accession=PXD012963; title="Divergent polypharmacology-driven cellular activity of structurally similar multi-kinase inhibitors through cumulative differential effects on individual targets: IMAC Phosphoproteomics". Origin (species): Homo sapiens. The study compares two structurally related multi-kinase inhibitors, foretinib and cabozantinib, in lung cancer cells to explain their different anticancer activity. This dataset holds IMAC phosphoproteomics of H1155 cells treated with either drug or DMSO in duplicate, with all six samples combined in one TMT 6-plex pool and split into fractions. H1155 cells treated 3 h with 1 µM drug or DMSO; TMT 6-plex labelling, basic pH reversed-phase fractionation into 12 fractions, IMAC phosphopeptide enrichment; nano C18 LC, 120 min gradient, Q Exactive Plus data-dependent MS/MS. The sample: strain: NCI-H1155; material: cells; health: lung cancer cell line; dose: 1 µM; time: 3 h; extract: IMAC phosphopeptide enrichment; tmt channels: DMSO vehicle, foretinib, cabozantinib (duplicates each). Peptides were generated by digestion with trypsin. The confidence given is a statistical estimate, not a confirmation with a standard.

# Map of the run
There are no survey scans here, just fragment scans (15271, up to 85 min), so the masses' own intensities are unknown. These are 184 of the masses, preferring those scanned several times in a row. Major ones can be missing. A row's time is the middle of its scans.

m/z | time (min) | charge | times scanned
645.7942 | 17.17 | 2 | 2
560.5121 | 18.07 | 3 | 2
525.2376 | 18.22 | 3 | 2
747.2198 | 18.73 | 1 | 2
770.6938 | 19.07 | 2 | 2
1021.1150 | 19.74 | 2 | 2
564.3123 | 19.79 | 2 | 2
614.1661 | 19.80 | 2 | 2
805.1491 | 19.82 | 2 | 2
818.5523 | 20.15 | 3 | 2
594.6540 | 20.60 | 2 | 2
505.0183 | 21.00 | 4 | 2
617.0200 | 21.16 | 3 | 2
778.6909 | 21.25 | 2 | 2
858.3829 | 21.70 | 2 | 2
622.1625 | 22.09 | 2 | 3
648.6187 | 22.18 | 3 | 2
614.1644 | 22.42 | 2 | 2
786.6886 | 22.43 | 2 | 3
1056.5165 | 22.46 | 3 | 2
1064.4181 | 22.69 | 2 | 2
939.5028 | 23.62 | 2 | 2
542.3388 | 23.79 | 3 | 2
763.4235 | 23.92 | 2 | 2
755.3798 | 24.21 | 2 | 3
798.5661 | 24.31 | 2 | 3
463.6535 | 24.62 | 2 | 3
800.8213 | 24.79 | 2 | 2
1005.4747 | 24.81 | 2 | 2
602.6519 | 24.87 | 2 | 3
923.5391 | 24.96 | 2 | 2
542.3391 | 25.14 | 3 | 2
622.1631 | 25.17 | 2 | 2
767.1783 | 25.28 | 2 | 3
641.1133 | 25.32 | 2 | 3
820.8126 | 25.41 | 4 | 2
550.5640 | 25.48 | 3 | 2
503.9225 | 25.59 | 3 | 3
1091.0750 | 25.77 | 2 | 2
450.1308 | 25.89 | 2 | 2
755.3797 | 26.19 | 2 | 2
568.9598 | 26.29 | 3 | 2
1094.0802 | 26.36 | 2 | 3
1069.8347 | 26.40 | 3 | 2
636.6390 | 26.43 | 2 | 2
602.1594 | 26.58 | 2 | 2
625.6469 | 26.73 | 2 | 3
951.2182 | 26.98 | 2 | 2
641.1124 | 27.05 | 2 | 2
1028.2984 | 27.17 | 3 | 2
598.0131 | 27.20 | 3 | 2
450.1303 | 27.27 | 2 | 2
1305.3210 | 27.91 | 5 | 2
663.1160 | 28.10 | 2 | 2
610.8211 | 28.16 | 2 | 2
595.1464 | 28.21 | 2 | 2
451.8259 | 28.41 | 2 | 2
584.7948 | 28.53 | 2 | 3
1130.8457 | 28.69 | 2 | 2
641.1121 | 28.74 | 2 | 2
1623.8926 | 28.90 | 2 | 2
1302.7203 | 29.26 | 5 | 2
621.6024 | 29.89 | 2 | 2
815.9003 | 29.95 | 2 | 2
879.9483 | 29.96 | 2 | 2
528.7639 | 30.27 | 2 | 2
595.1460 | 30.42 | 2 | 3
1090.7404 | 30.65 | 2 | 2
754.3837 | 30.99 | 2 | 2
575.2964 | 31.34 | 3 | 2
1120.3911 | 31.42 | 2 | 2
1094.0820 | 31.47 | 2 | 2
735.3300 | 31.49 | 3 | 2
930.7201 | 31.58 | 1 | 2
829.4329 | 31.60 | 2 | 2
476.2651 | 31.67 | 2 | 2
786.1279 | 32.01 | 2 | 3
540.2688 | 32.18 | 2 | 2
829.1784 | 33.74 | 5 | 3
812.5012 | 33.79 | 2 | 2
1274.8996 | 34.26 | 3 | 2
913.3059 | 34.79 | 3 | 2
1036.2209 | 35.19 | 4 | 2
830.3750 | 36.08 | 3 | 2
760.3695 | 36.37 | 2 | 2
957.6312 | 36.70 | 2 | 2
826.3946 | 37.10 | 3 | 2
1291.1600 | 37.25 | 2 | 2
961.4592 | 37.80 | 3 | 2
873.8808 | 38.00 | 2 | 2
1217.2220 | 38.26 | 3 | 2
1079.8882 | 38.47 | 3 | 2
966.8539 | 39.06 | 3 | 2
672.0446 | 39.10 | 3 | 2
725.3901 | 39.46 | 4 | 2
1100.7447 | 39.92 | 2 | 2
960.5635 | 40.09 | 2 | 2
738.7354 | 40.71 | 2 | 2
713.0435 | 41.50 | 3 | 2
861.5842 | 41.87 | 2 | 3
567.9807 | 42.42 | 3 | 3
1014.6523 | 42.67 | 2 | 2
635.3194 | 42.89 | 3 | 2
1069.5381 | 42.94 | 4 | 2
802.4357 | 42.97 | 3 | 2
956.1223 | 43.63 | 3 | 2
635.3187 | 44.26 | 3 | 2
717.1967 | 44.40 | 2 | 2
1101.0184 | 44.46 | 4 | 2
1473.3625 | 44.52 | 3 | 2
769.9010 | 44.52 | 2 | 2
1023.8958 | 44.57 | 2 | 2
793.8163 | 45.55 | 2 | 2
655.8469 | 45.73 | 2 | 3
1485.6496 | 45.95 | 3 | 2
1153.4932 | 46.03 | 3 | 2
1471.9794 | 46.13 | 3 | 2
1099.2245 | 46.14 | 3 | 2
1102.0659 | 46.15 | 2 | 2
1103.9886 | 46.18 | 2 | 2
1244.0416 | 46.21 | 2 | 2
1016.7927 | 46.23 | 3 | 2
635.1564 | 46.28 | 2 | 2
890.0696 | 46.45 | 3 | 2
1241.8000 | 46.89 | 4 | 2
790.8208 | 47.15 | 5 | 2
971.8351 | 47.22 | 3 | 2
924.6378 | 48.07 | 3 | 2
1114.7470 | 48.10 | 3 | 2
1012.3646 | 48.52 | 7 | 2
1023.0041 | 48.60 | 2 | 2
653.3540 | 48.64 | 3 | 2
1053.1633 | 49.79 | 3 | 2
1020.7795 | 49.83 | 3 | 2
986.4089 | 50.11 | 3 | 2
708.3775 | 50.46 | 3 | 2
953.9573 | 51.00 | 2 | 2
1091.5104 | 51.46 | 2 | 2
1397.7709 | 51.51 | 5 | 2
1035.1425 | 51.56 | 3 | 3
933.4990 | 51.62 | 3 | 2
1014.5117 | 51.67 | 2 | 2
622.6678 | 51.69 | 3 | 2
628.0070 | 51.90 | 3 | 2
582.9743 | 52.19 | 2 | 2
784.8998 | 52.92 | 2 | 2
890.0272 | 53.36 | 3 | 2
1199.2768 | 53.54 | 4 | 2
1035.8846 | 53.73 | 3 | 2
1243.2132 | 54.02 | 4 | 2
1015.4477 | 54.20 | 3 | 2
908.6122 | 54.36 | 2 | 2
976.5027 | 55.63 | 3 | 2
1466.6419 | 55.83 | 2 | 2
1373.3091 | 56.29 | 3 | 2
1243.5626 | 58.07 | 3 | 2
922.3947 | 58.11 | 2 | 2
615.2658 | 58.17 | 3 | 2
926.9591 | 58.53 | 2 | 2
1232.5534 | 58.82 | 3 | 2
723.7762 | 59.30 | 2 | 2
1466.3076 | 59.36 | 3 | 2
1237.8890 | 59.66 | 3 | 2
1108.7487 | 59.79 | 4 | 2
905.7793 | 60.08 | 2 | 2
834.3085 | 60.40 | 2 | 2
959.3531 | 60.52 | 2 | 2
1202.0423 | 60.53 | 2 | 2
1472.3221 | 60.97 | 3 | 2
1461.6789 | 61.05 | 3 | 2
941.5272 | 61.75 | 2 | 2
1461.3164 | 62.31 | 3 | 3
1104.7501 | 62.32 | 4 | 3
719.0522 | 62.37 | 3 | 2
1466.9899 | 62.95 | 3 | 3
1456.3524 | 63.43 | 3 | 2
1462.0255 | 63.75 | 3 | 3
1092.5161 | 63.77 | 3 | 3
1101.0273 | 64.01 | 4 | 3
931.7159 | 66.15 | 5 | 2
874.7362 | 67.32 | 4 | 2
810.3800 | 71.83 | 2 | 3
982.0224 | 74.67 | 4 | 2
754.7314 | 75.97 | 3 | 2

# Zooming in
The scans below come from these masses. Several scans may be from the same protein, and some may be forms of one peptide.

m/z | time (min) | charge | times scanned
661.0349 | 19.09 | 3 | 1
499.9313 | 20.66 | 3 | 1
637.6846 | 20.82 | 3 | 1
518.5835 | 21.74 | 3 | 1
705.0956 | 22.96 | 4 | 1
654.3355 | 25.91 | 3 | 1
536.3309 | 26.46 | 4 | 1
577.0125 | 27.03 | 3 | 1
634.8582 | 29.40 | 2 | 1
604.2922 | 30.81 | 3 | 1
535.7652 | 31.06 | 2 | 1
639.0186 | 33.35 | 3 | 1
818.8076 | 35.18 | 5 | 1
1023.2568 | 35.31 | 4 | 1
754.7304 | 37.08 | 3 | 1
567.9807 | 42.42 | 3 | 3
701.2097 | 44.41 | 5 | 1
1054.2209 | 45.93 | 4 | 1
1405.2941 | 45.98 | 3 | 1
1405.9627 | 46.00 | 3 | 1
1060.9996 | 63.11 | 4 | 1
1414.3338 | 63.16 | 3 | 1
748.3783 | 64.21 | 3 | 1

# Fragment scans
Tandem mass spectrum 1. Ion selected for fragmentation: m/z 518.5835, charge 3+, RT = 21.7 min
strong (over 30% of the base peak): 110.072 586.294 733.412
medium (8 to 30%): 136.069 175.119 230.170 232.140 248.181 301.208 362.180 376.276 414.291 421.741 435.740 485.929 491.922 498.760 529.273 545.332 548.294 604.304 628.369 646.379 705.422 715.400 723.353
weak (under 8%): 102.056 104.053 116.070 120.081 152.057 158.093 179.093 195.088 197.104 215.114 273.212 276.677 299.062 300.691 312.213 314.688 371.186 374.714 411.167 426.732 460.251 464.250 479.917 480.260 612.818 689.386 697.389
Peak identities:
- E immonium, 102.056
- M immonium, 104.053
- H immonium, 110.072
- y(1)-NH3+, 158.093
- y(1)+, 175.119
- int(HG), 195.088
- y(2)-NH3+, 215.114
- cleaved tag, 230.170
- y(2)+, 232.140
- a(1)+, 273.212
- b(1)+, 301.208
- y(7)-H3PO4++, 362.180
- y(7)++, 411.167
- b(2)+, 414.291
- b(6)-H2O++, 426.732
- b(6)++, 435.740
- y(4)+, 460.251
- b(7)++, 464.250
- precursor-H3PO4+++, 485.929
- b(8)-H3PO4++, 498.760
- y(5)-H3PO4+, 529.273
- b(3)+, 545.332
- b(9)-H3PO4++, 548.294
- y(6)-H3PO4+, 586.294
- b(10)-H3PO4++, 612.818
- b(4)-H2O+, 628.369
- b(4)+, 646.379
- b(5)-H2O+, 715.400
- y(7)-H3PO4+, 723.353
- b(5)+, 733.412
Peptide call: (+229.16)-ALMTSHGS(+79.97)VEGR
Confidence: 99%
Protein: Protein ECT2 (ECT2, Q9H8V3)

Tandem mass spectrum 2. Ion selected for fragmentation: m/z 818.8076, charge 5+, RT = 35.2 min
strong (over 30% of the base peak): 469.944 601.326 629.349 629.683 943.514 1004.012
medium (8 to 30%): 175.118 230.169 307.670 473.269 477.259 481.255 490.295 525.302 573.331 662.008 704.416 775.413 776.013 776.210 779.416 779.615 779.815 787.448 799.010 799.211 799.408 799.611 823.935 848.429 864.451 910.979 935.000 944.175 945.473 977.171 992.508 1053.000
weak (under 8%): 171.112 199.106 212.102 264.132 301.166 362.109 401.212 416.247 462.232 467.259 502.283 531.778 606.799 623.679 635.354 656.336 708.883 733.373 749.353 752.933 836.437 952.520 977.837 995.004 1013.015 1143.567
Peak identities:
- int(PT-CO), 171.112
- y(1)+, 175.118
- int(PT), 199.106
- int(PN), 212.102
- cleaved tag, 230.169
- y(5)++, 307.670
- int(PPS(+79.97)), 362.109
- y(3)+, 401.212
- b(1)+, 416.247
- y(10)+++, 469.944
- b(2)+, 473.269
- y(8)++, 477.259
- a(3)+, 573.331
- b(3)+, 601.326
- y(15)+++, 662.008
- y(10)++, 704.416
- y(12)-H3PO4++, 787.448
- y(12)++, 836.437
- b(6)-H3PO4+, 864.451
- b(15)-H3PO4++, 910.979
- y(15)-H3PO4++, 943.514
- y(15)++, 992.508
- b(17)-H3PO4++, 1004.012
- b(17)++, 1053.000
Peptide call: (+229.16)-WGQPPS(+79.97)PTPVPRPPDADPNTPS(+79.97)PK(+229.16)PLEGRPER with an M+2 precursor
Confidence: 85%
Protein: Chromodomain-helicase-DNA-binding protein 4 (CHD4, Q14839)

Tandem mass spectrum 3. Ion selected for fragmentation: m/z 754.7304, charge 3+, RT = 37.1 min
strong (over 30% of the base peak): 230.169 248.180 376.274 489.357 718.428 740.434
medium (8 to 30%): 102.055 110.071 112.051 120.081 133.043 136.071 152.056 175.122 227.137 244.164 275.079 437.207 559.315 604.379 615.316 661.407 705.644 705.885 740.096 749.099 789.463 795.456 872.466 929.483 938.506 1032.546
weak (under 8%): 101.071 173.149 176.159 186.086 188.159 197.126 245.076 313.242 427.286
Peak identities:
- E immonium, 102.055
- C(cam) immonium, 133.043
- int(AGG), 186.086
- b(2)+, 227.137
- cleaved tag, 230.169
- y(1)+, 376.274
- y(2)+, 489.357
- y(3)+, 604.379
- y(4)+, 661.407
- y(5)+, 718.428
- y(6)+, 789.463
- y(11)++, 795.456
- y(13)-H2O++, 872.466
- y(14)++, 938.506
- y(8)+, 1032.546
Peptide call: (+42.01)-ALC(+57.02)NGDSK(+229.16)LENAGGDLK(+229.16)
Confidence: 99%
Protein: GMP synthase [glutamine-hydrolyzing] (GMPS, P49915)

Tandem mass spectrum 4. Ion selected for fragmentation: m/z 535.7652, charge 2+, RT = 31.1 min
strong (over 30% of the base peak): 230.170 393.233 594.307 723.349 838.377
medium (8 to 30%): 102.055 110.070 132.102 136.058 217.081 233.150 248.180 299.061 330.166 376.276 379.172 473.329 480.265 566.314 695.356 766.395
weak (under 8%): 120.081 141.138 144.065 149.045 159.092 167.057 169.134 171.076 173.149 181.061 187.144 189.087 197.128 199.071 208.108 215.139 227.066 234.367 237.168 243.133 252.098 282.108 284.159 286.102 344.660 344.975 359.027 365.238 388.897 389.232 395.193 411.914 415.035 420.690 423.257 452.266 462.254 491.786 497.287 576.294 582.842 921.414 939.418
Peak identities:
- E immonium, 102.055
- y(1)+, 132.102
- int(DT-CO), 189.087
- int(DT-H2O), 199.071
- y(2)-H2O+, 215.139
- int(DT), 217.081
- cleaved tag, 230.170
- y(2)+, 233.150
- y(3)-H2O+, 330.166
- a(1)+, 365.238
- b(1)+, 393.233
- a(2)+, 452.266
- b(2)-H2O+, 462.254
- b(2)+, 480.265
- a(3)+, 566.314
- b(3)-H2O+, 576.294
- b(3)+, 594.307
- a(4)+, 695.356
- b(4)+, 723.349
- b(5)+, 838.377
- b(6)-H2O+, 921.414
- b(6)+, 939.418
Peptide call: (+229.16)-YSNEDTL
Confidence: 99%
Protein: Elongation factor 1-gamma (EEF1G, P26641)

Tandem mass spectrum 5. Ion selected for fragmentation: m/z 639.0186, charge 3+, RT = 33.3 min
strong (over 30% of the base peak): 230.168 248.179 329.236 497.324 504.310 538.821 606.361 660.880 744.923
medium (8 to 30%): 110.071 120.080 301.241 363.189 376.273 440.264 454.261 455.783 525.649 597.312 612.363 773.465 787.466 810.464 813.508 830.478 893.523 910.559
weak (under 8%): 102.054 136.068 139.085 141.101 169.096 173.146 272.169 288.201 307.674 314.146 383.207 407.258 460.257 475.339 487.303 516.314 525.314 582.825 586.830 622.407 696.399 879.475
Peak identities:
- F immonium, 120.080
- int(PA-CO), 141.101
- int(PA), 169.096
- cleaved tag, 230.168
- y(2)+, 272.169
- a(1)+, 301.241
- b(1)+, 329.236
- y(5)++, 407.258
- y(6)++, 455.783
- b(3)+, 497.324
- y(7)++, 504.310
- y(8)-H3PO4++, 538.821
- precursor-H3PO4+++, 606.361
- y(10)-H3PO4++, 660.880
- y(11)-H3PO4++, 696.399
- y(12)-H3PO4++, 744.923
- b(6)-H3PO4+, 810.464
- y(5)+, 813.508
- y(6)+, 910.559
Peptide call: (+229.16)-VPAPFS(+79.97)PPPSK(+229.16)PR
Confidence: 90%
Protein: NHS-like protein 3 (NHSL3, Q9P206)

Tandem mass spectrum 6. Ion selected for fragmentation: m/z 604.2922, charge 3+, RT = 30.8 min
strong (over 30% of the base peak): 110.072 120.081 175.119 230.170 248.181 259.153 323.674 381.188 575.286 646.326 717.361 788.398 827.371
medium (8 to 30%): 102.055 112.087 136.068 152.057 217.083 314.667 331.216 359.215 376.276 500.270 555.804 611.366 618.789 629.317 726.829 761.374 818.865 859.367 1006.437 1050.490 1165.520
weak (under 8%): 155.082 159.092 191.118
Peak identities:
- E immonium, 102.055
- R-NH3 immonium, 112.087
- F immonium, 120.081
- W immonium, 159.092
- y(1)+, 175.119
- int(SE), 217.083
- cleaved tag, 230.170
- y(3)++, 259.153
- y(4)-H2O++, 314.667
- y(4)++, 323.674
- y(2)+, 331.216
- b(1)+, 359.215
- y(5)++, 381.188
- y(3)-NH3+, 500.270
- b(3)+, 575.286
- y(10)++, 618.789
- y(4)-NH3+, 629.317
- b(4)+, 646.326
- b(5)+, 717.361
- y(12)++, 726.829
- y(5)+, 761.374
- b(6)+, 788.398
- y(6)-NH3+, 859.367
- y(7)-NH3+, 1006.437
- b(8)+, 1050.490
- b(9)+, 1165.520
Peptide call: (+229.16)-ESEAAAFDDEWRR
Confidence: 99%
Protein: Myeloid leukemia factor 2 (MLF2, Q15773)

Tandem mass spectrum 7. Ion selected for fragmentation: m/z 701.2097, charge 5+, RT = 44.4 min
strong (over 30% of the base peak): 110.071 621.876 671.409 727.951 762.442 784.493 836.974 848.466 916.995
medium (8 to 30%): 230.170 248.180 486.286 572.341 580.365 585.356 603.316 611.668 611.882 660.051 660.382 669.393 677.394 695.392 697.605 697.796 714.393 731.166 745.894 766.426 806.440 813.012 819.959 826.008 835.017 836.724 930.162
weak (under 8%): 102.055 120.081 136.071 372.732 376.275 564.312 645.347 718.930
Peak identities:
- E immonium, 102.055
- H immonium, 110.071
- F immonium, 120.081
- cleaved tag, 230.170
- y(1)+, 376.275
- b(6)++, 572.341
- y(3)+, 580.365
- y(13)+++, 611.668
- y(7)++, 611.882
- b(7)++, 621.876
- y(14)+++, 645.347
- b(14)+++, 660.051
- y(8)-H2O++, 660.382
- y(8)++, 669.393
- b(8)++, 671.409
- y(4)+, 695.392
- precursor-NH3^5, 697.605
- y(9)++, 718.930
- b(9)++, 727.951
- y(10)++, 762.442
- y(5)+, 766.426
- b(10)++, 784.493
- y(11)++, 819.959
- b(11)-H2O++, 826.008
- b(11)++, 835.017
- y(12)++, 848.466
- y(13)++, 916.995
Peptide call: (+229.16)-GLQK(+229.16)EEVVLLTHGDSVDK(+229.16)VADGFK(+229.16) with an M+1 precursor
Confidence: 99%
Protein: GMP synthase [glutamine-hydrolyzing] (GMPS, P49915)

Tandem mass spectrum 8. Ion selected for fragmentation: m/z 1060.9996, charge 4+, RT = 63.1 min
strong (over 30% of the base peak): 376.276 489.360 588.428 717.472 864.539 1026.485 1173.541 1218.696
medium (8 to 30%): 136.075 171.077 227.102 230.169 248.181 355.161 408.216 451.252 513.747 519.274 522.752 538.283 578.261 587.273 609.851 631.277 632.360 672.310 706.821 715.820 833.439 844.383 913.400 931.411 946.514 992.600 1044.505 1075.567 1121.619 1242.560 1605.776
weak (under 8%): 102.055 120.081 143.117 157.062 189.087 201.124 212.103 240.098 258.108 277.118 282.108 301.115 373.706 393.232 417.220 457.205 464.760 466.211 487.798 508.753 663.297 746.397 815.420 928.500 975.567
Peak identities:
- E immonium, 102.055
- F immonium, 120.081
- Y immonium, 136.075
- int(ST-H2O), 171.077
- int(ST), 189.087
- int(SL), 201.124
- int(NP), 212.103
- int(PE), 227.102
- cleaved tag, 230.169
- int(EQ-H2O), 240.098
- int(EQ), 258.108
- int(FE), 277.118
- int(PEQ), 355.161
- y(1)+, 376.276
- b(1)+, 393.232
- y(6)-H2O++, 487.798
- y(2)+, 489.360
- b(3)-H3PO4+, 519.274
- y(3)+, 588.428
- y(8)++, 609.851
- int(PEQFE), 631.277
- b(4)-H3PO4+, 632.360
- y(4)+, 717.472
- b(5)-H3PO4+, 746.397
- b(6)-H3PO4+, 833.439
- b(5)+, 844.383
- y(5)+, 864.539
- b(6)-H2O+, 913.400
- b(6)+, 931.411
- b(7)-H3PO4+, 946.514
- y(6)-NH3+, 975.567
- y(6)+, 992.600
- b(7)-H2O+, 1026.485
- b(7)+, 1044.505
- b(8)-H3PO4+, 1075.567
- b(8)+, 1173.541
- y(8)+, 1218.696
- b(9)-H2O+, 1242.560
Peptide call: (+229.16)-YGS(+79.97)LNSLESTSSSGIGSYSTQMSGTDNPEQFEVLK(+229.16) with an M+2 precursor
Confidence: 75%
Also possible: (+229.16)-YGS(+79.97)LNSLESTSSSGIGSYSTQMSGTDN(+0.98)PEQFEVLK(+229.16) with an M+1 precursor, 10%
Either deamidation, or the instrument picked a heavier isotope.
Protein: Brefeldin A-inhibited guanine nucleotide-exchange protein 1 (ARFGEF1, Q9Y6D6)

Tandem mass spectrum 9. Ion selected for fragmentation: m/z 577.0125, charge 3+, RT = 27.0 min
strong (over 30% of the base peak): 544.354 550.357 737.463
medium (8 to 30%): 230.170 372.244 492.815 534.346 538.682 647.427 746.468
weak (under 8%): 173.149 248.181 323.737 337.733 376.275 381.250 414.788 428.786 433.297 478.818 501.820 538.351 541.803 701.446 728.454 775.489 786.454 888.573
Peak identities:
- cleaved tag, 230.170
- b(2)++, 337.733
- b(3)-H3PO4++, 372.244
- y(1)+, 376.275
- b(4)-H3PO4++, 428.786
- y(2)+, 433.297
- b(5)-H3PO4++, 492.815
- y(3)+, 534.346
- b(5)++, 541.803
- precursor-H3PO4+++, 544.354
- y(4)+, 647.427
- y(5)+, 775.489
- y(6)+, 888.573
Peptide call: (+229.16)-SK(+229.16)S(+79.97)LQLTGK(+229.16)
Confidence: 85%
Also possible: (+229.16)-S(+79.97)K(+229.16)SLQLTGK(+229.16), 15%
The site of the modification is ambiguous.
Protein: SUN domain-containing ossification factor (SUCO, Q9UBS9)

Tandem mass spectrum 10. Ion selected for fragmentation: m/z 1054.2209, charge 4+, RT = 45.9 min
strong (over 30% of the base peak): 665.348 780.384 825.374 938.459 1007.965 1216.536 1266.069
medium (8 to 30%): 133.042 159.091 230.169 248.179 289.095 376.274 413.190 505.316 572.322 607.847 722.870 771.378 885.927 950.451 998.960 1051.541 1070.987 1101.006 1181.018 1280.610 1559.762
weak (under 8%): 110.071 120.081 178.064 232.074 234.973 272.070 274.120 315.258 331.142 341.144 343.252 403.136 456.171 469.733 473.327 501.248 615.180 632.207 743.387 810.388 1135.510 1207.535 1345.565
Peak identities:
- C(cam) immonium, 133.042
- W immonium, 159.091
- cleaved tag, 230.169
- int(C(+57.02)A), 232.074
- int(LC(+57.02)), 274.120
- int(C(+57.02)Q), 289.095
- a(1)+, 315.258
- int(C(+57.02)AV), 331.142
- int(PNE), 341.144
- b(1)+, 343.252
- y(1)+, 376.274
- y(4)++, 413.190
- int(DPNE), 456.171
- y(5)++, 469.733
- y(2)+, 505.316
- b(4)+, 572.322
- b(8)++, 607.847
- y(3)+, 665.348
- b(10)++, 722.870
- b(6)+, 743.387
- b(11)-H2O++, 771.378
- b(11)++, 780.384
- y(4)+, 825.374
- b(13)++, 885.927
- y(5)+, 938.459
- b(14)++, 950.451
- b(15)-H2O++, 998.960
- b(15)++, 1007.965
- y(6)+, 1051.541
- b(16)++, 1101.006
- b(17)++, 1181.018
- b(18)-H2O++, 1207.535
- b(18)++, 1216.536
- b(19)++, 1266.069
- y(9)+, 1280.610
- b(11)+, 1559.762
Peptide call: (+229.16)-IGGDGNNK(+229.16)DDDPNEDWC(+57.02)AVC(+57.02)QN(+0.98)GGDLLC(+57.02)C(+57.02)EK(+229.16)
Confidence: 80%
Also possible: (+229.16)-IGGDGNNK(+229.16)DDDPNEDWC(+57.02)AVC(+57.02)QNGGDLLC(+57.02)C(+57.02)EK(+229.16) with an M+1 precursor, 5%
Either deamidation, or the instrument picked a heavier isotope.
Protein: E3 ubiquitin-protein ligase TRIM33 (TRIM33, Q9UPN9)

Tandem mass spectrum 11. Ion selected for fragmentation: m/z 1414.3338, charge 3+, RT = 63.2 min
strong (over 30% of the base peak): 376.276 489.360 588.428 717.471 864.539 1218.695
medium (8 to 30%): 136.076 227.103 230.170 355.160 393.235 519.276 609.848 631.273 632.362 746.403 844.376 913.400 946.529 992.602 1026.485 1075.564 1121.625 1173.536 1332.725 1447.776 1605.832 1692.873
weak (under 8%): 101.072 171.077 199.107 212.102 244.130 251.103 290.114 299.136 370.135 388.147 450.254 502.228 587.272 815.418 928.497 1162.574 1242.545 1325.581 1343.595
Peak identities:
- Q immonium, 101.072
- Y immonium, 136.076
- int(PE-CO), 199.107
- int(NP), 212.102
- int(PE), 227.103
- cleaved tag, 230.170
- int(SY), 251.103
- int(PEQ), 355.160
- y(1)+, 376.276
- int(GTDN), 388.147
- b(1)+, 393.235
- b(2)+, 450.254
- y(2)+, 489.360
- int(PEQF), 502.228
- b(3)-H3PO4+, 519.276
- y(3)+, 588.428
- y(8)++, 609.848
- int(PEQFE), 631.273
- b(4)-H3PO4+, 632.362
- y(4)+, 717.471
- b(5)-H3PO4+, 746.403
- b(5)+, 844.376
- y(5)+, 864.539
- b(6)-H2O+, 913.400
- b(7)-H3PO4+, 946.529
- y(6)+, 992.602
- b(7)-H2O+, 1026.485
- b(8)-H3PO4+, 1075.564
- y(7)+, 1121.625
- b(9)-H3PO4+, 1162.574
- b(8)+, 1173.536
- y(8)+, 1218.695
- b(9)-H2O+, 1242.545
- y(9)+, 1332.725
- b(10)-H2O+, 1343.595
- y(10)+, 1447.776
- y(12)+, 1605.832
- y(13)+, 1692.873
Peptide call: (+229.16)-YGS(+79.97)LNSLESTSSSGIGSYSTQMSGTDNPEQFEVLK(+229.16) with an M+2 precursor
Confidence: 95%
Protein: Brefeldin A-inhibited guanine nucleotide-exchange protein 1 (ARFGEF1, Q9Y6D6)

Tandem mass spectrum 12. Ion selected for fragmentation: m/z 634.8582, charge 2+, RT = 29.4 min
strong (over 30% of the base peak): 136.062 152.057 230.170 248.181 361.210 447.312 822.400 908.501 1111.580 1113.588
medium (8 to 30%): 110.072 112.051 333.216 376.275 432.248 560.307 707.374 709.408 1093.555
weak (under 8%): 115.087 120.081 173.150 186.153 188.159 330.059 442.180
Peak identities:
- F immonium, 120.081
- cleaved tag, 230.170
- a(1)+, 333.216
- b(1)+, 361.210
- y(1)+, 376.275
- b(2)+, 432.248
- y(2)+, 447.312
- b(3)+, 560.307
- b(4)+, 707.374
- y(4)+, 709.408
- b(5)+, 822.400
- y(6)+, 908.501
Peptide call: (+229.16)-MAQFDAK(+229.16)
Confidence: 99%
Protein: Elongation factor 1-gamma (EEF1G, P26641)

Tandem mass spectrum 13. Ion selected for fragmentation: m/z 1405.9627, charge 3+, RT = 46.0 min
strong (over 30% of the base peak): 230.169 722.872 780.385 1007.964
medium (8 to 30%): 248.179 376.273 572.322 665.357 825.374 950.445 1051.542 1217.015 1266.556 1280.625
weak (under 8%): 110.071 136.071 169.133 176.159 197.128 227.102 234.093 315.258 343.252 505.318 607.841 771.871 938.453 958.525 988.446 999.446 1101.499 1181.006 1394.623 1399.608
Peak identities:
- cleaved tag, 230.169
- a(1)+, 315.258
- b(1)+, 343.252
- y(1)+, 376.273
- y(2)+, 505.318
- b(4)+, 572.322
- b(8)++, 607.841
- b(10)++, 722.872
- b(11)-NH3++, 771.871
- b(11)++, 780.385
- y(4)+, 825.374
- y(5)+, 938.453
- b(14)++, 950.445
- b(15)-NH3++, 999.446
- b(15)++, 1007.964
- y(6)+, 1051.542
- b(17)++, 1181.006
- y(9)+, 1280.625
- precursor-NH3+++, 1399.608
Peptide call: (+229.16)-IGGDGNNK(+229.16)DDDPNEDWC(+57.02)AVC(+57.02)QN(+0.98)GGDLLC(+57.02)C(+57.02)EK(+229.16) with an M+2 precursor
Confidence: 75%
Also possible: (+229.16)-IGGDGNNK(+229.16)DDDPNEDWC(+57.02)AVC(+57.02)QNGGDLLC(+57.02)C(+57.02)EK(+229.16) with an M+3 precursor, 10%
Either deamidation, or the instrument picked a heavier isotope.
Protein: E3 ubiquitin-protein ligase TRIM33 (TRIM33, Q9UPN9)

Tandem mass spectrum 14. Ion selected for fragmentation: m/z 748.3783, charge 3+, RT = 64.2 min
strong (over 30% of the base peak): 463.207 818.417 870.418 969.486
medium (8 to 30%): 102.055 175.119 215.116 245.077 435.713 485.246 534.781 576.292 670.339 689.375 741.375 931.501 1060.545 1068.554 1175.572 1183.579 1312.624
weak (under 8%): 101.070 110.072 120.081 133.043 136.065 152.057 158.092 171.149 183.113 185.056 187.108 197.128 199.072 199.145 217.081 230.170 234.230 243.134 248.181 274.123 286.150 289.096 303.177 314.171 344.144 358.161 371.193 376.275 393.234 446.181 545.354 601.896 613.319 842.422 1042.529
Peak identities:
- Q immonium, 101.070
- E immonium, 102.055
- C(cam) immonium, 133.043
- y(1)-NH3+, 158.092
- int(VV-CO), 171.149
- y(1)+, 175.119
- int(VV), 199.145
- int(DE-CO), 217.081
- cleaved tag, 230.170
- int(EI), 243.134
- int(DE), 245.077
- int(LC(+57.02)), 274.123
- y(2)-NH3+, 286.150
- int(C(+57.02)Q), 289.096
- y(2)+, 303.177
- int(VVD), 314.171
- int(VDE), 344.144
- int(DEI), 358.161
- b(1)+, 393.234
- y(3)-NH3+, 446.181
- y(3)+, 463.207
- y(4)+, 576.292
- b(3)+, 613.319
- b(4)+, 670.339
- y(5)+, 689.375
- b(5)+, 741.375
- y(6)+, 818.417
- a(6)+, 842.422
- b(6)+, 870.418
- y(7)+, 931.501
- b(7)+, 969.486
- y(8)-H2O+, 1042.529
- y(8)+, 1060.545
- b(8)+, 1068.554
- y(9)+, 1175.572
- b(9)+, 1183.579
- b(10)+, 1312.624
Peptide call: (+229.16)-YYGGAEVVDEIELLC(+57.02)QR
Confidence: 99%
Protein: Serine hydroxymethyltransferase, mitochondrial (SHMT2, P34897)

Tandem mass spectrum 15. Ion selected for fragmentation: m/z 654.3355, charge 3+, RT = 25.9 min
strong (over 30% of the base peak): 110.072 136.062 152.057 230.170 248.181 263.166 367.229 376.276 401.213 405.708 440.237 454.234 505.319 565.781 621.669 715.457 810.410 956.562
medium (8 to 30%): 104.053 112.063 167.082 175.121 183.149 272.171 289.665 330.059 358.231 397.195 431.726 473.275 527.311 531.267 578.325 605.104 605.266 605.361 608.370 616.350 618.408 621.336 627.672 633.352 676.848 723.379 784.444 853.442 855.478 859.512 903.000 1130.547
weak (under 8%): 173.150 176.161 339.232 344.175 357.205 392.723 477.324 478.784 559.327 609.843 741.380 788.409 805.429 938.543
Peak identities:
- H immonium, 110.072
- cleaved tag, 230.170
- b(3)++, 289.665
- a(1)+, 339.232
- y(4)++, 358.231
- b(1)+, 367.229
- y(1)+, 376.276
- b(5)-H3PO4++, 405.708
- b(6)-H3PO4++, 454.234
- y(7)++, 478.784
- y(2)+, 505.319
- y(8)++, 527.311
- b(8)-H3PO4++, 531.267
- b(3)+, 578.325
- y(3)+, 618.408
- y(4)+, 715.457
- b(4)-H2O+, 723.379
- b(5)-H3PO4+, 810.410
- y(6)+, 859.512
- y(7)-H2O+, 938.543
- y(7)+, 956.562
Peptide call: (+229.16)-HPNYS(+79.97)PPGSPIEK(+229.16)
Confidence: 99%
Protein: Zinc finger transcription factor Trps1 (TRPS1, Q9UHF7)

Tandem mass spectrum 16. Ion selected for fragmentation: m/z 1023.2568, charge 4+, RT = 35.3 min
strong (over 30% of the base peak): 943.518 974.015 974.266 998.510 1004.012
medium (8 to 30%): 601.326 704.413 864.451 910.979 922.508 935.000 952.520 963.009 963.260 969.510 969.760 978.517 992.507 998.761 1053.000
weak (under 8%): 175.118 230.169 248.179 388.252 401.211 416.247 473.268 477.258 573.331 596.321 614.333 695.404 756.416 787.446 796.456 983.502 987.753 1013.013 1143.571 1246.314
Peak identities:
- y(1)+, 175.118
- cleaved tag, 230.169
- a(1)+, 388.252
- y(3)+, 401.211
- b(1)+, 416.247
- b(2)+, 473.268
- y(8)++, 477.258
- a(3)+, 573.331
- y(5)-H2O+, 596.321
- b(3)+, 601.326
- y(5)+, 614.333
- y(10)-H2O++, 695.404
- y(10)++, 704.413
- b(12)-H3PO4++, 756.416
- y(12)-H3PO4++, 787.446
- b(6)-H3PO4+, 864.451
- b(15)-H3PO4++, 910.979
- y(15)-H3PO4++, 943.518
- y(15)-H2O++, 983.502
- y(15)++, 992.507
- b(17)-H3PO4++, 1004.012
- b(17)++, 1053.000
Peptide call: (+229.16)-WGQPPS(+79.97)PTPVPRPPDADPNTPS(+79.97)PK(+229.16)PLEGRPER with an M+2 precursor
Confidence: 65%
Also possible: (+229.16)-WGQPPS(+79.97)PTPVPRPPDADPNT(+79.97)PSPK(+229.16)PLEGRPER with an M+2 precursor, 15%; (+229.16)-WGQPPSPT(+79.97)PVPRPPDADPNTPS(+79.97)PK(+229.16)PLEGRPER with an M+2 precursor, 10%
The site of the modification is ambiguous.
Protein: Chromodomain-helicase-DNA-binding protein 4 (CHD4, Q14839)

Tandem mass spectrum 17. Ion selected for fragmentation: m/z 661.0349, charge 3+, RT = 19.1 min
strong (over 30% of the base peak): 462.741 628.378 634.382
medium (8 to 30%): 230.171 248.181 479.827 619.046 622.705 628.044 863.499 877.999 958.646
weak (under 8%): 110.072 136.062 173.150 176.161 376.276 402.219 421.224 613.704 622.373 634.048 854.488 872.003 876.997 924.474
Peak identities:
- cleaved tag, 230.171
- y(1)+, 376.276
- b(2)+, 402.219
- b(6)++, 421.224
- b(7)-H3PO4++, 462.741
- y(4)++, 479.827
- precursor-H3PO4+++, 628.044
- precursor-H3PO4+++ iso1, 628.378
- b(7)-H3PO4+, 924.474
- y(4)+, 958.646
Peptide call: (+229.16)-GDGRPET(+79.97)PK(+229.16)QK(+229.16) with an M+1 precursor
Confidence: 99%
Protein: Nipped-B-like protein (NIPBL, Q6KC79)

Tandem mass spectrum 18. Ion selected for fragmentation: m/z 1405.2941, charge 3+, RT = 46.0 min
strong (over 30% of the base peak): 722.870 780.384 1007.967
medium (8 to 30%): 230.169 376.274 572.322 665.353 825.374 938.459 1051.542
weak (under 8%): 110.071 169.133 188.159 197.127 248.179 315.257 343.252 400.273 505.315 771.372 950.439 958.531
Peak identities:
- cleaved tag, 230.169
- a(1)+, 315.257
- b(1)+, 343.252
- y(1)+, 376.274
- b(2)+, 400.273
- y(2)+, 505.315
- b(4)+, 572.322
- b(10)++, 722.870
- b(11)-H2O++, 771.372
- b(11)++, 780.384
- y(4)+, 825.374
- y(5)+, 938.459
- b(15)++, 1007.967
- y(6)+, 1051.542
Peptide call: (+229.16)-IGGDGNNK(+229.16)DDDPNEDWC(+57.02)AVC(+57.02)QN(+0.98)GGDLLC(+57.02)C(+57.02)EK(+229.16)
Confidence: 70%
Also possible: (+229.16)-IGGDGNNK(+229.16)DDDPNEDWC(+57.02)AVC(+57.02)QNGGDLLC(+57.02)C(+57.02)EK(+229.16) with an M+1 precursor, 10%
Either deamidation, or the instrument picked a heavier isotope.
Protein: E3 ubiquitin-protein ligase TRIM33 (TRIM33, Q9UPN9)

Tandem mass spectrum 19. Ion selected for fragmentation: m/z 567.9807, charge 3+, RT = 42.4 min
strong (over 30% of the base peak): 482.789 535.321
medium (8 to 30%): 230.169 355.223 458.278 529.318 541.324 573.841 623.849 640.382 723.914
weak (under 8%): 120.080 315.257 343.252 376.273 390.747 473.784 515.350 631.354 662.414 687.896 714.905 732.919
Peak identities:
- F immonium, 120.080
- cleaved tag, 230.169
- a(1)+, 315.257
- b(1)+, 343.252
- y(1)+, 376.273
- y(4)++, 390.747
- b(2)+, 458.278
- y(6)-H2O++, 473.784
- y(6)++, 482.789
- y(2)-NH3+, 515.350
- precursor-H3PO4+++, 535.321
- y(8)-H3PO4++, 573.841
- y(9)-H3PO4++, 631.354
- b(4)-H3PO4+, 640.382
- y(3)-NH3+, 662.414
Peptide call: (+229.16)-IDIS(+79.97)PSTFRK(+229.16)
Confidence: 80%
Protein: Thyroid hormone receptor-associated protein 3 (THRAP3, Q9Y2W1), if the peptide is right

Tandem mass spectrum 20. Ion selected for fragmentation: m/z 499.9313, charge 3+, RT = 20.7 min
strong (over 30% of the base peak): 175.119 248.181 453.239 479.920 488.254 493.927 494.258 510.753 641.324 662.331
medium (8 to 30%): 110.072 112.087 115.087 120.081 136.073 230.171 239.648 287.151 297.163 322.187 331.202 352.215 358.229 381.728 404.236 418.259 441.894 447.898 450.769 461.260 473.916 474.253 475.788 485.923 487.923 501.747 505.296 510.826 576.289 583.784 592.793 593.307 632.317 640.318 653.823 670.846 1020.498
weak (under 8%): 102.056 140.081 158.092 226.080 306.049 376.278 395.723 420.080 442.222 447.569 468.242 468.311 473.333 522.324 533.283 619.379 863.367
Peak identities:
- E immonium, 102.056
- R-NH3 immonium, 112.087
- F immonium, 120.081
- y(1)-NH3+, 158.092
- y(1)+, 175.119
- cleaved tag, 230.171
- y(3)++, 239.648
- y(4)++, 297.163
- b(3)++, 331.202
- b(1)+, 358.229
- b(4)++, 395.723
- b(5)++, 453.239
- y(3)-NH3+, 461.260
- precursor-H2O+++, 493.927
- precursor-NH3+++, 494.258
- b(6)-H2O++, 501.747
- b(2)+, 505.296
- b(6)++, 510.753
- y(4)-NH3+, 576.289
- b(8)-NH3++, 653.823
- b(8)++, 662.331
- b(6)+, 1020.498
Peptide call: (+229.16)-QFREDDFRR
Confidence: 99%
Protein: Serine hydroxymethyltransferase, mitochondrial (SHMT2, P34897)

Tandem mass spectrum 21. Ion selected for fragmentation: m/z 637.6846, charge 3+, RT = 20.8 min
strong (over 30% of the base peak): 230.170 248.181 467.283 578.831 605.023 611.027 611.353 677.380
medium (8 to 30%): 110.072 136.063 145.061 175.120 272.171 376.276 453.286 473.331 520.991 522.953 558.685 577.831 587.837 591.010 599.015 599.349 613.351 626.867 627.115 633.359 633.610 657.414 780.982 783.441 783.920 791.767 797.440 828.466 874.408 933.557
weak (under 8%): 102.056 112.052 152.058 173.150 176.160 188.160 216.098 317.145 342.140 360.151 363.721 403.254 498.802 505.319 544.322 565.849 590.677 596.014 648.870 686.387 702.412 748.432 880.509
Peak identities:
- cleaved tag, 230.170
- y(3)-NH3++, 272.171
- y(5)-H3PO4++, 363.721
- y(1)+, 376.276
- b(3)++, 403.254
- b(4)++, 467.283
- y(2)+, 473.331
- b(6)++, 544.322
- b(7)-H3PO4++, 578.831
- precursor-H3PO4+++, 605.023
- y(4)+, 657.414
- y(7)-H3PO4+, 880.509
- b(4)+, 933.557
Peptide call: (+229.16)-K(+229.16)MSQPGS(+79.97)PSPK(+229.16)
Confidence: 99%
Protein: Chromodomain-helicase-DNA-binding protein 4 (CHD4, Q14839)

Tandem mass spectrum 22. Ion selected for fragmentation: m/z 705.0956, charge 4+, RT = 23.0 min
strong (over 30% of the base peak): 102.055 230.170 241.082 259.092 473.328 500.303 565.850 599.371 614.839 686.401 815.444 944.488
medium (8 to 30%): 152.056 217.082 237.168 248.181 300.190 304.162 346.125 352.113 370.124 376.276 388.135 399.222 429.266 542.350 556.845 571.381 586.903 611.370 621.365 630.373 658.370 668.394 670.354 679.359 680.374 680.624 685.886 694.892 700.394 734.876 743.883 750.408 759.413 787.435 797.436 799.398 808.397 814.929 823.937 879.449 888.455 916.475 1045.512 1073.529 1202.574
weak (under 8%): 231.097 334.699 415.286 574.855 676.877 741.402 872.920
Peak identities:
- E immonium, 102.055
- int(SE), 217.082
- cleaved tag, 230.170
- int(EE-CO), 231.097
- y(2)++, 237.168
- int(EE-H2O), 241.082
- int(EE), 259.092
- int(SEE), 346.125
- int(EEE-H2O), 370.124
- y(1)+, 376.276
- int(EEE), 388.135
- int(GK(+229.16)), 415.286
- b(2)+, 429.266
- y(2)+, 473.328
- b(3)+, 500.303
- y(3)-H3PO4+, 542.350
- y(7)-H3PO4++, 565.850
- b(4)+, 599.371
- y(7)++, 614.839
- y(8)-H3PO4++, 630.373
- b(5)-H2O+, 668.394
- y(8)-H2O++, 670.354
- y(8)++, 679.359
- b(5)+, 686.401
- y(9)-H3PO4++, 694.892
- y(9)-H2O++, 734.876
- y(9)++, 743.883
- y(10)-H3PO4++, 759.413
- b(6)-H2O+, 797.436
- y(10)-H2O++, 799.398
- y(10)++, 808.397
- b(6)+, 815.444
- y(11)-H3PO4++, 823.937
- y(11)++, 872.920
- y(12)-H3PO4++, 888.455
- b(7)+, 944.488
- b(8)+, 1073.529
- b(9)+, 1202.574
Peptide call: (+229.16)-AQAVSEEEEEEEGK(+229.16)SSS(+79.97)PK(+229.16)
Confidence: 85%
Also possible: (+229.16)-AQAVSEEEEEEEGK(+229.16)SS(+79.97)SPK(+229.16), 5%; (+229.16)-AQAVSEEEEEEEGK(+229.16)S(+79.97)SSPK(+229.16), 5%
The site of the modification is ambiguous.
Protein: ATP-dependent RNA helicase DDX24 (DDX24, Q9GZR7)

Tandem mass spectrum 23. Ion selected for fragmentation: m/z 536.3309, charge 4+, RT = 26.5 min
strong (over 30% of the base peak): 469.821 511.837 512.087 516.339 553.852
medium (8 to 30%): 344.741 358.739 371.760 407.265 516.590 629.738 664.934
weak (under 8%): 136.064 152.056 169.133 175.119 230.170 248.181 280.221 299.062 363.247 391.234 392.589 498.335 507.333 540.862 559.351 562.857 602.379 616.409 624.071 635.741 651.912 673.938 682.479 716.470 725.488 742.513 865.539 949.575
Peak identities:
- y(1)+, 175.119
- cleaved tag, 230.170
- b(2)++, 358.739
- y(4)-NH3++, 363.247
- y(4)++, 371.760
- b(3)++, 407.265
- y(6)++, 469.821
- precursor-H3PO4++++, 511.837
- precursor-H3PO4++++ iso1, 512.087
- b(6)-H3PO4++, 553.852
- b(7)-H3PO4++, 602.379
- y(9)-H3PO4++, 616.409
- b(8)-H3PO4++, 651.912
- y(10)-H3PO4++, 664.934
- b(2)+, 716.470
- y(4)-NH3+, 725.488
- y(4)+, 742.513
Peptide call: (+229.16)-K(+229.16)EPPLT(+79.97)PVPLK(+229.16)R
Confidence: 99%
Protein: DNA polymerase alpha catalytic subunit (POLA1, P09884)

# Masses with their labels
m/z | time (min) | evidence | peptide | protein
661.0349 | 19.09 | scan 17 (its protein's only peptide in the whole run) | (+229.16)-GDGRPET(+79.97)PK(+229.16)QK(+229.16) with an M+1 precursor | NIPBL (rests on one peptide)
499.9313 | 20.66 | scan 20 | (+229.16)-QFREDDFRR | SHMT2
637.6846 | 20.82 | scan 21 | (+229.16)-K(+229.16)MSQPGS(+79.97)PSPK(+229.16) | CHD4
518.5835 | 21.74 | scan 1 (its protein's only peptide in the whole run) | (+229.16)-ALMTSHGS(+79.97)VEGR | ECT2 (rests on one peptide)
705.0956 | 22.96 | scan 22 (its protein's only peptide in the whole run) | (+229.16)-AQAVSEEEEEEEGK(+229.16)SSS(+79.97)PK(+229.16) (site uncertain) | DDX24 (rests on one peptide)
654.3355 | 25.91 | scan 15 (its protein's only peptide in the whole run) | (+229.16)-HPNYS(+79.97)PPGSPIEK(+229.16) | TRPS1 (rests on one peptide)
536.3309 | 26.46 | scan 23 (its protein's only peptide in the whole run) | (+229.16)-K(+229.16)EPPLT(+79.97)PVPLK(+229.16)R | POLA1 (rests on one peptide)
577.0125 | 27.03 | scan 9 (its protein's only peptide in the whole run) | (+229.16)-SK(+229.16)S(+79.97)LQLTGK(+229.16) (site uncertain) | SUCO (rests on one peptide)
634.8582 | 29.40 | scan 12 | (+229.16)-MAQFDAK(+229.16) | EEF1G
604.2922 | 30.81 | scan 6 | (+229.16)-ESEAAAFDDEWRR | MLF2
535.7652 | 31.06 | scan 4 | (+229.16)-YSNEDTL | EEF1G
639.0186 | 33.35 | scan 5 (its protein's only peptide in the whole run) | (+229.16)-VPAPFS(+79.97)PPPSK(+229.16)PR | NHSL3 (rests on one peptide)
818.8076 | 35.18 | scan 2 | (+229.16)-WGQPPS(+79.97)PTPVPRPPDADPNTPS(+79.97)PK(+229.16)PLEGRPER with an M+2 precursor | CHD4
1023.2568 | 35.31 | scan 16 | (+229.16)-WGQPPS(+79.97)PTPVPRPPDADPNTPS(+79.97)PK(+229.16)PLEGRPER with an M+2 precursor (site uncertain) | CHD4
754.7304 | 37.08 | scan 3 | (+42.01)-ALC(+57.02)NGDSK(+229.16)LENAGGDLK(+229.16) | GMPS
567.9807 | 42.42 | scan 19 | (+229.16)-IDIS(+79.97)PSTFRK(+229.16) (uncertain) | THRAP3, if the peptide is right
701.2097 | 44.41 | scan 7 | (+229.16)-GLQK(+229.16)EEVVLLTHGDSVDK(+229.16)VADGFK(+229.16) with an M+1 precursor | GMPS
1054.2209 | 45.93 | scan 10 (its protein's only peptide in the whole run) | (+229.16)-IGGDGNNK(+229.16)DDDPNEDWC(+57.02)AVC(+57.02)QN(+0.98)GGDLLC(+57.02)C(+57.02)EK(+229.16) (uncertain) | TRIM33 (rests on one peptide)
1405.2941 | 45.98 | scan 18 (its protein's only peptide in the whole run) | (+229.16)-IGGDGNNK(+229.16)DDDPNEDWC(+57.02)AVC(+57.02)QN(+0.98)GGDLLC(+57.02)C(+57.02)EK(+229.16) (uncertain) | TRIM33 (rests on one peptide)
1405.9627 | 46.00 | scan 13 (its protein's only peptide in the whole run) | (+229.16)-IGGDGNNK(+229.16)DDDPNEDWC(+57.02)AVC(+57.02)QN(+0.98)GGDLLC(+57.02)C(+57.02)EK(+229.16) with an M+2 precursor (uncertain) | TRIM33 (rests on one peptide)
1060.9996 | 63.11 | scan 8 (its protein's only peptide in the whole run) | (+229.16)-YGS(+79.97)LNSLESTSSSGIGSYSTQMSGTDNPEQFEVLK(+229.16) with an M+2 precursor (uncertain) | ARFGEF1 (rests on one peptide)
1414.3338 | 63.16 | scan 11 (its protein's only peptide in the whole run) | (+229.16)-YGS(+79.97)LNSLESTSSSGIGSYSTQMSGTDNPEQFEVLK(+229.16) with an M+2 precursor | ARFGEF1 (rests on one peptide)
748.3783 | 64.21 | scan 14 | (+229.16)-YYGGAEVVDEIELLC(+57.02)QR | SHMT2

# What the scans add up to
- Scans 2, 16 and 21: 2 peptides of Chromodomain-helicase-DNA-binding protein 4 (CHD4, Q14839). These scans cover residues 510-541 and 1529-1539 of its 1912 residues.
- Scans 3 and 7: 2 peptides of GMP synthase [glutamine-hydrolyzing] (GMPS, P49915). These scans cover residues 2-18 and 142-165 of its 693 residues.
- Scans 4 and 12: 2 peptides of Elongation factor 1-gamma (EEF1G, P26641). These scans cover residues 213-219 and 297-303 of its 437 residues.
- Scans 14 and 20: 2 peptides of Serine hydroxymethyltransferase, mitochondrial (SHMT2, P34897). These scans cover residues 105-121 and 435-443 of its 504 residues.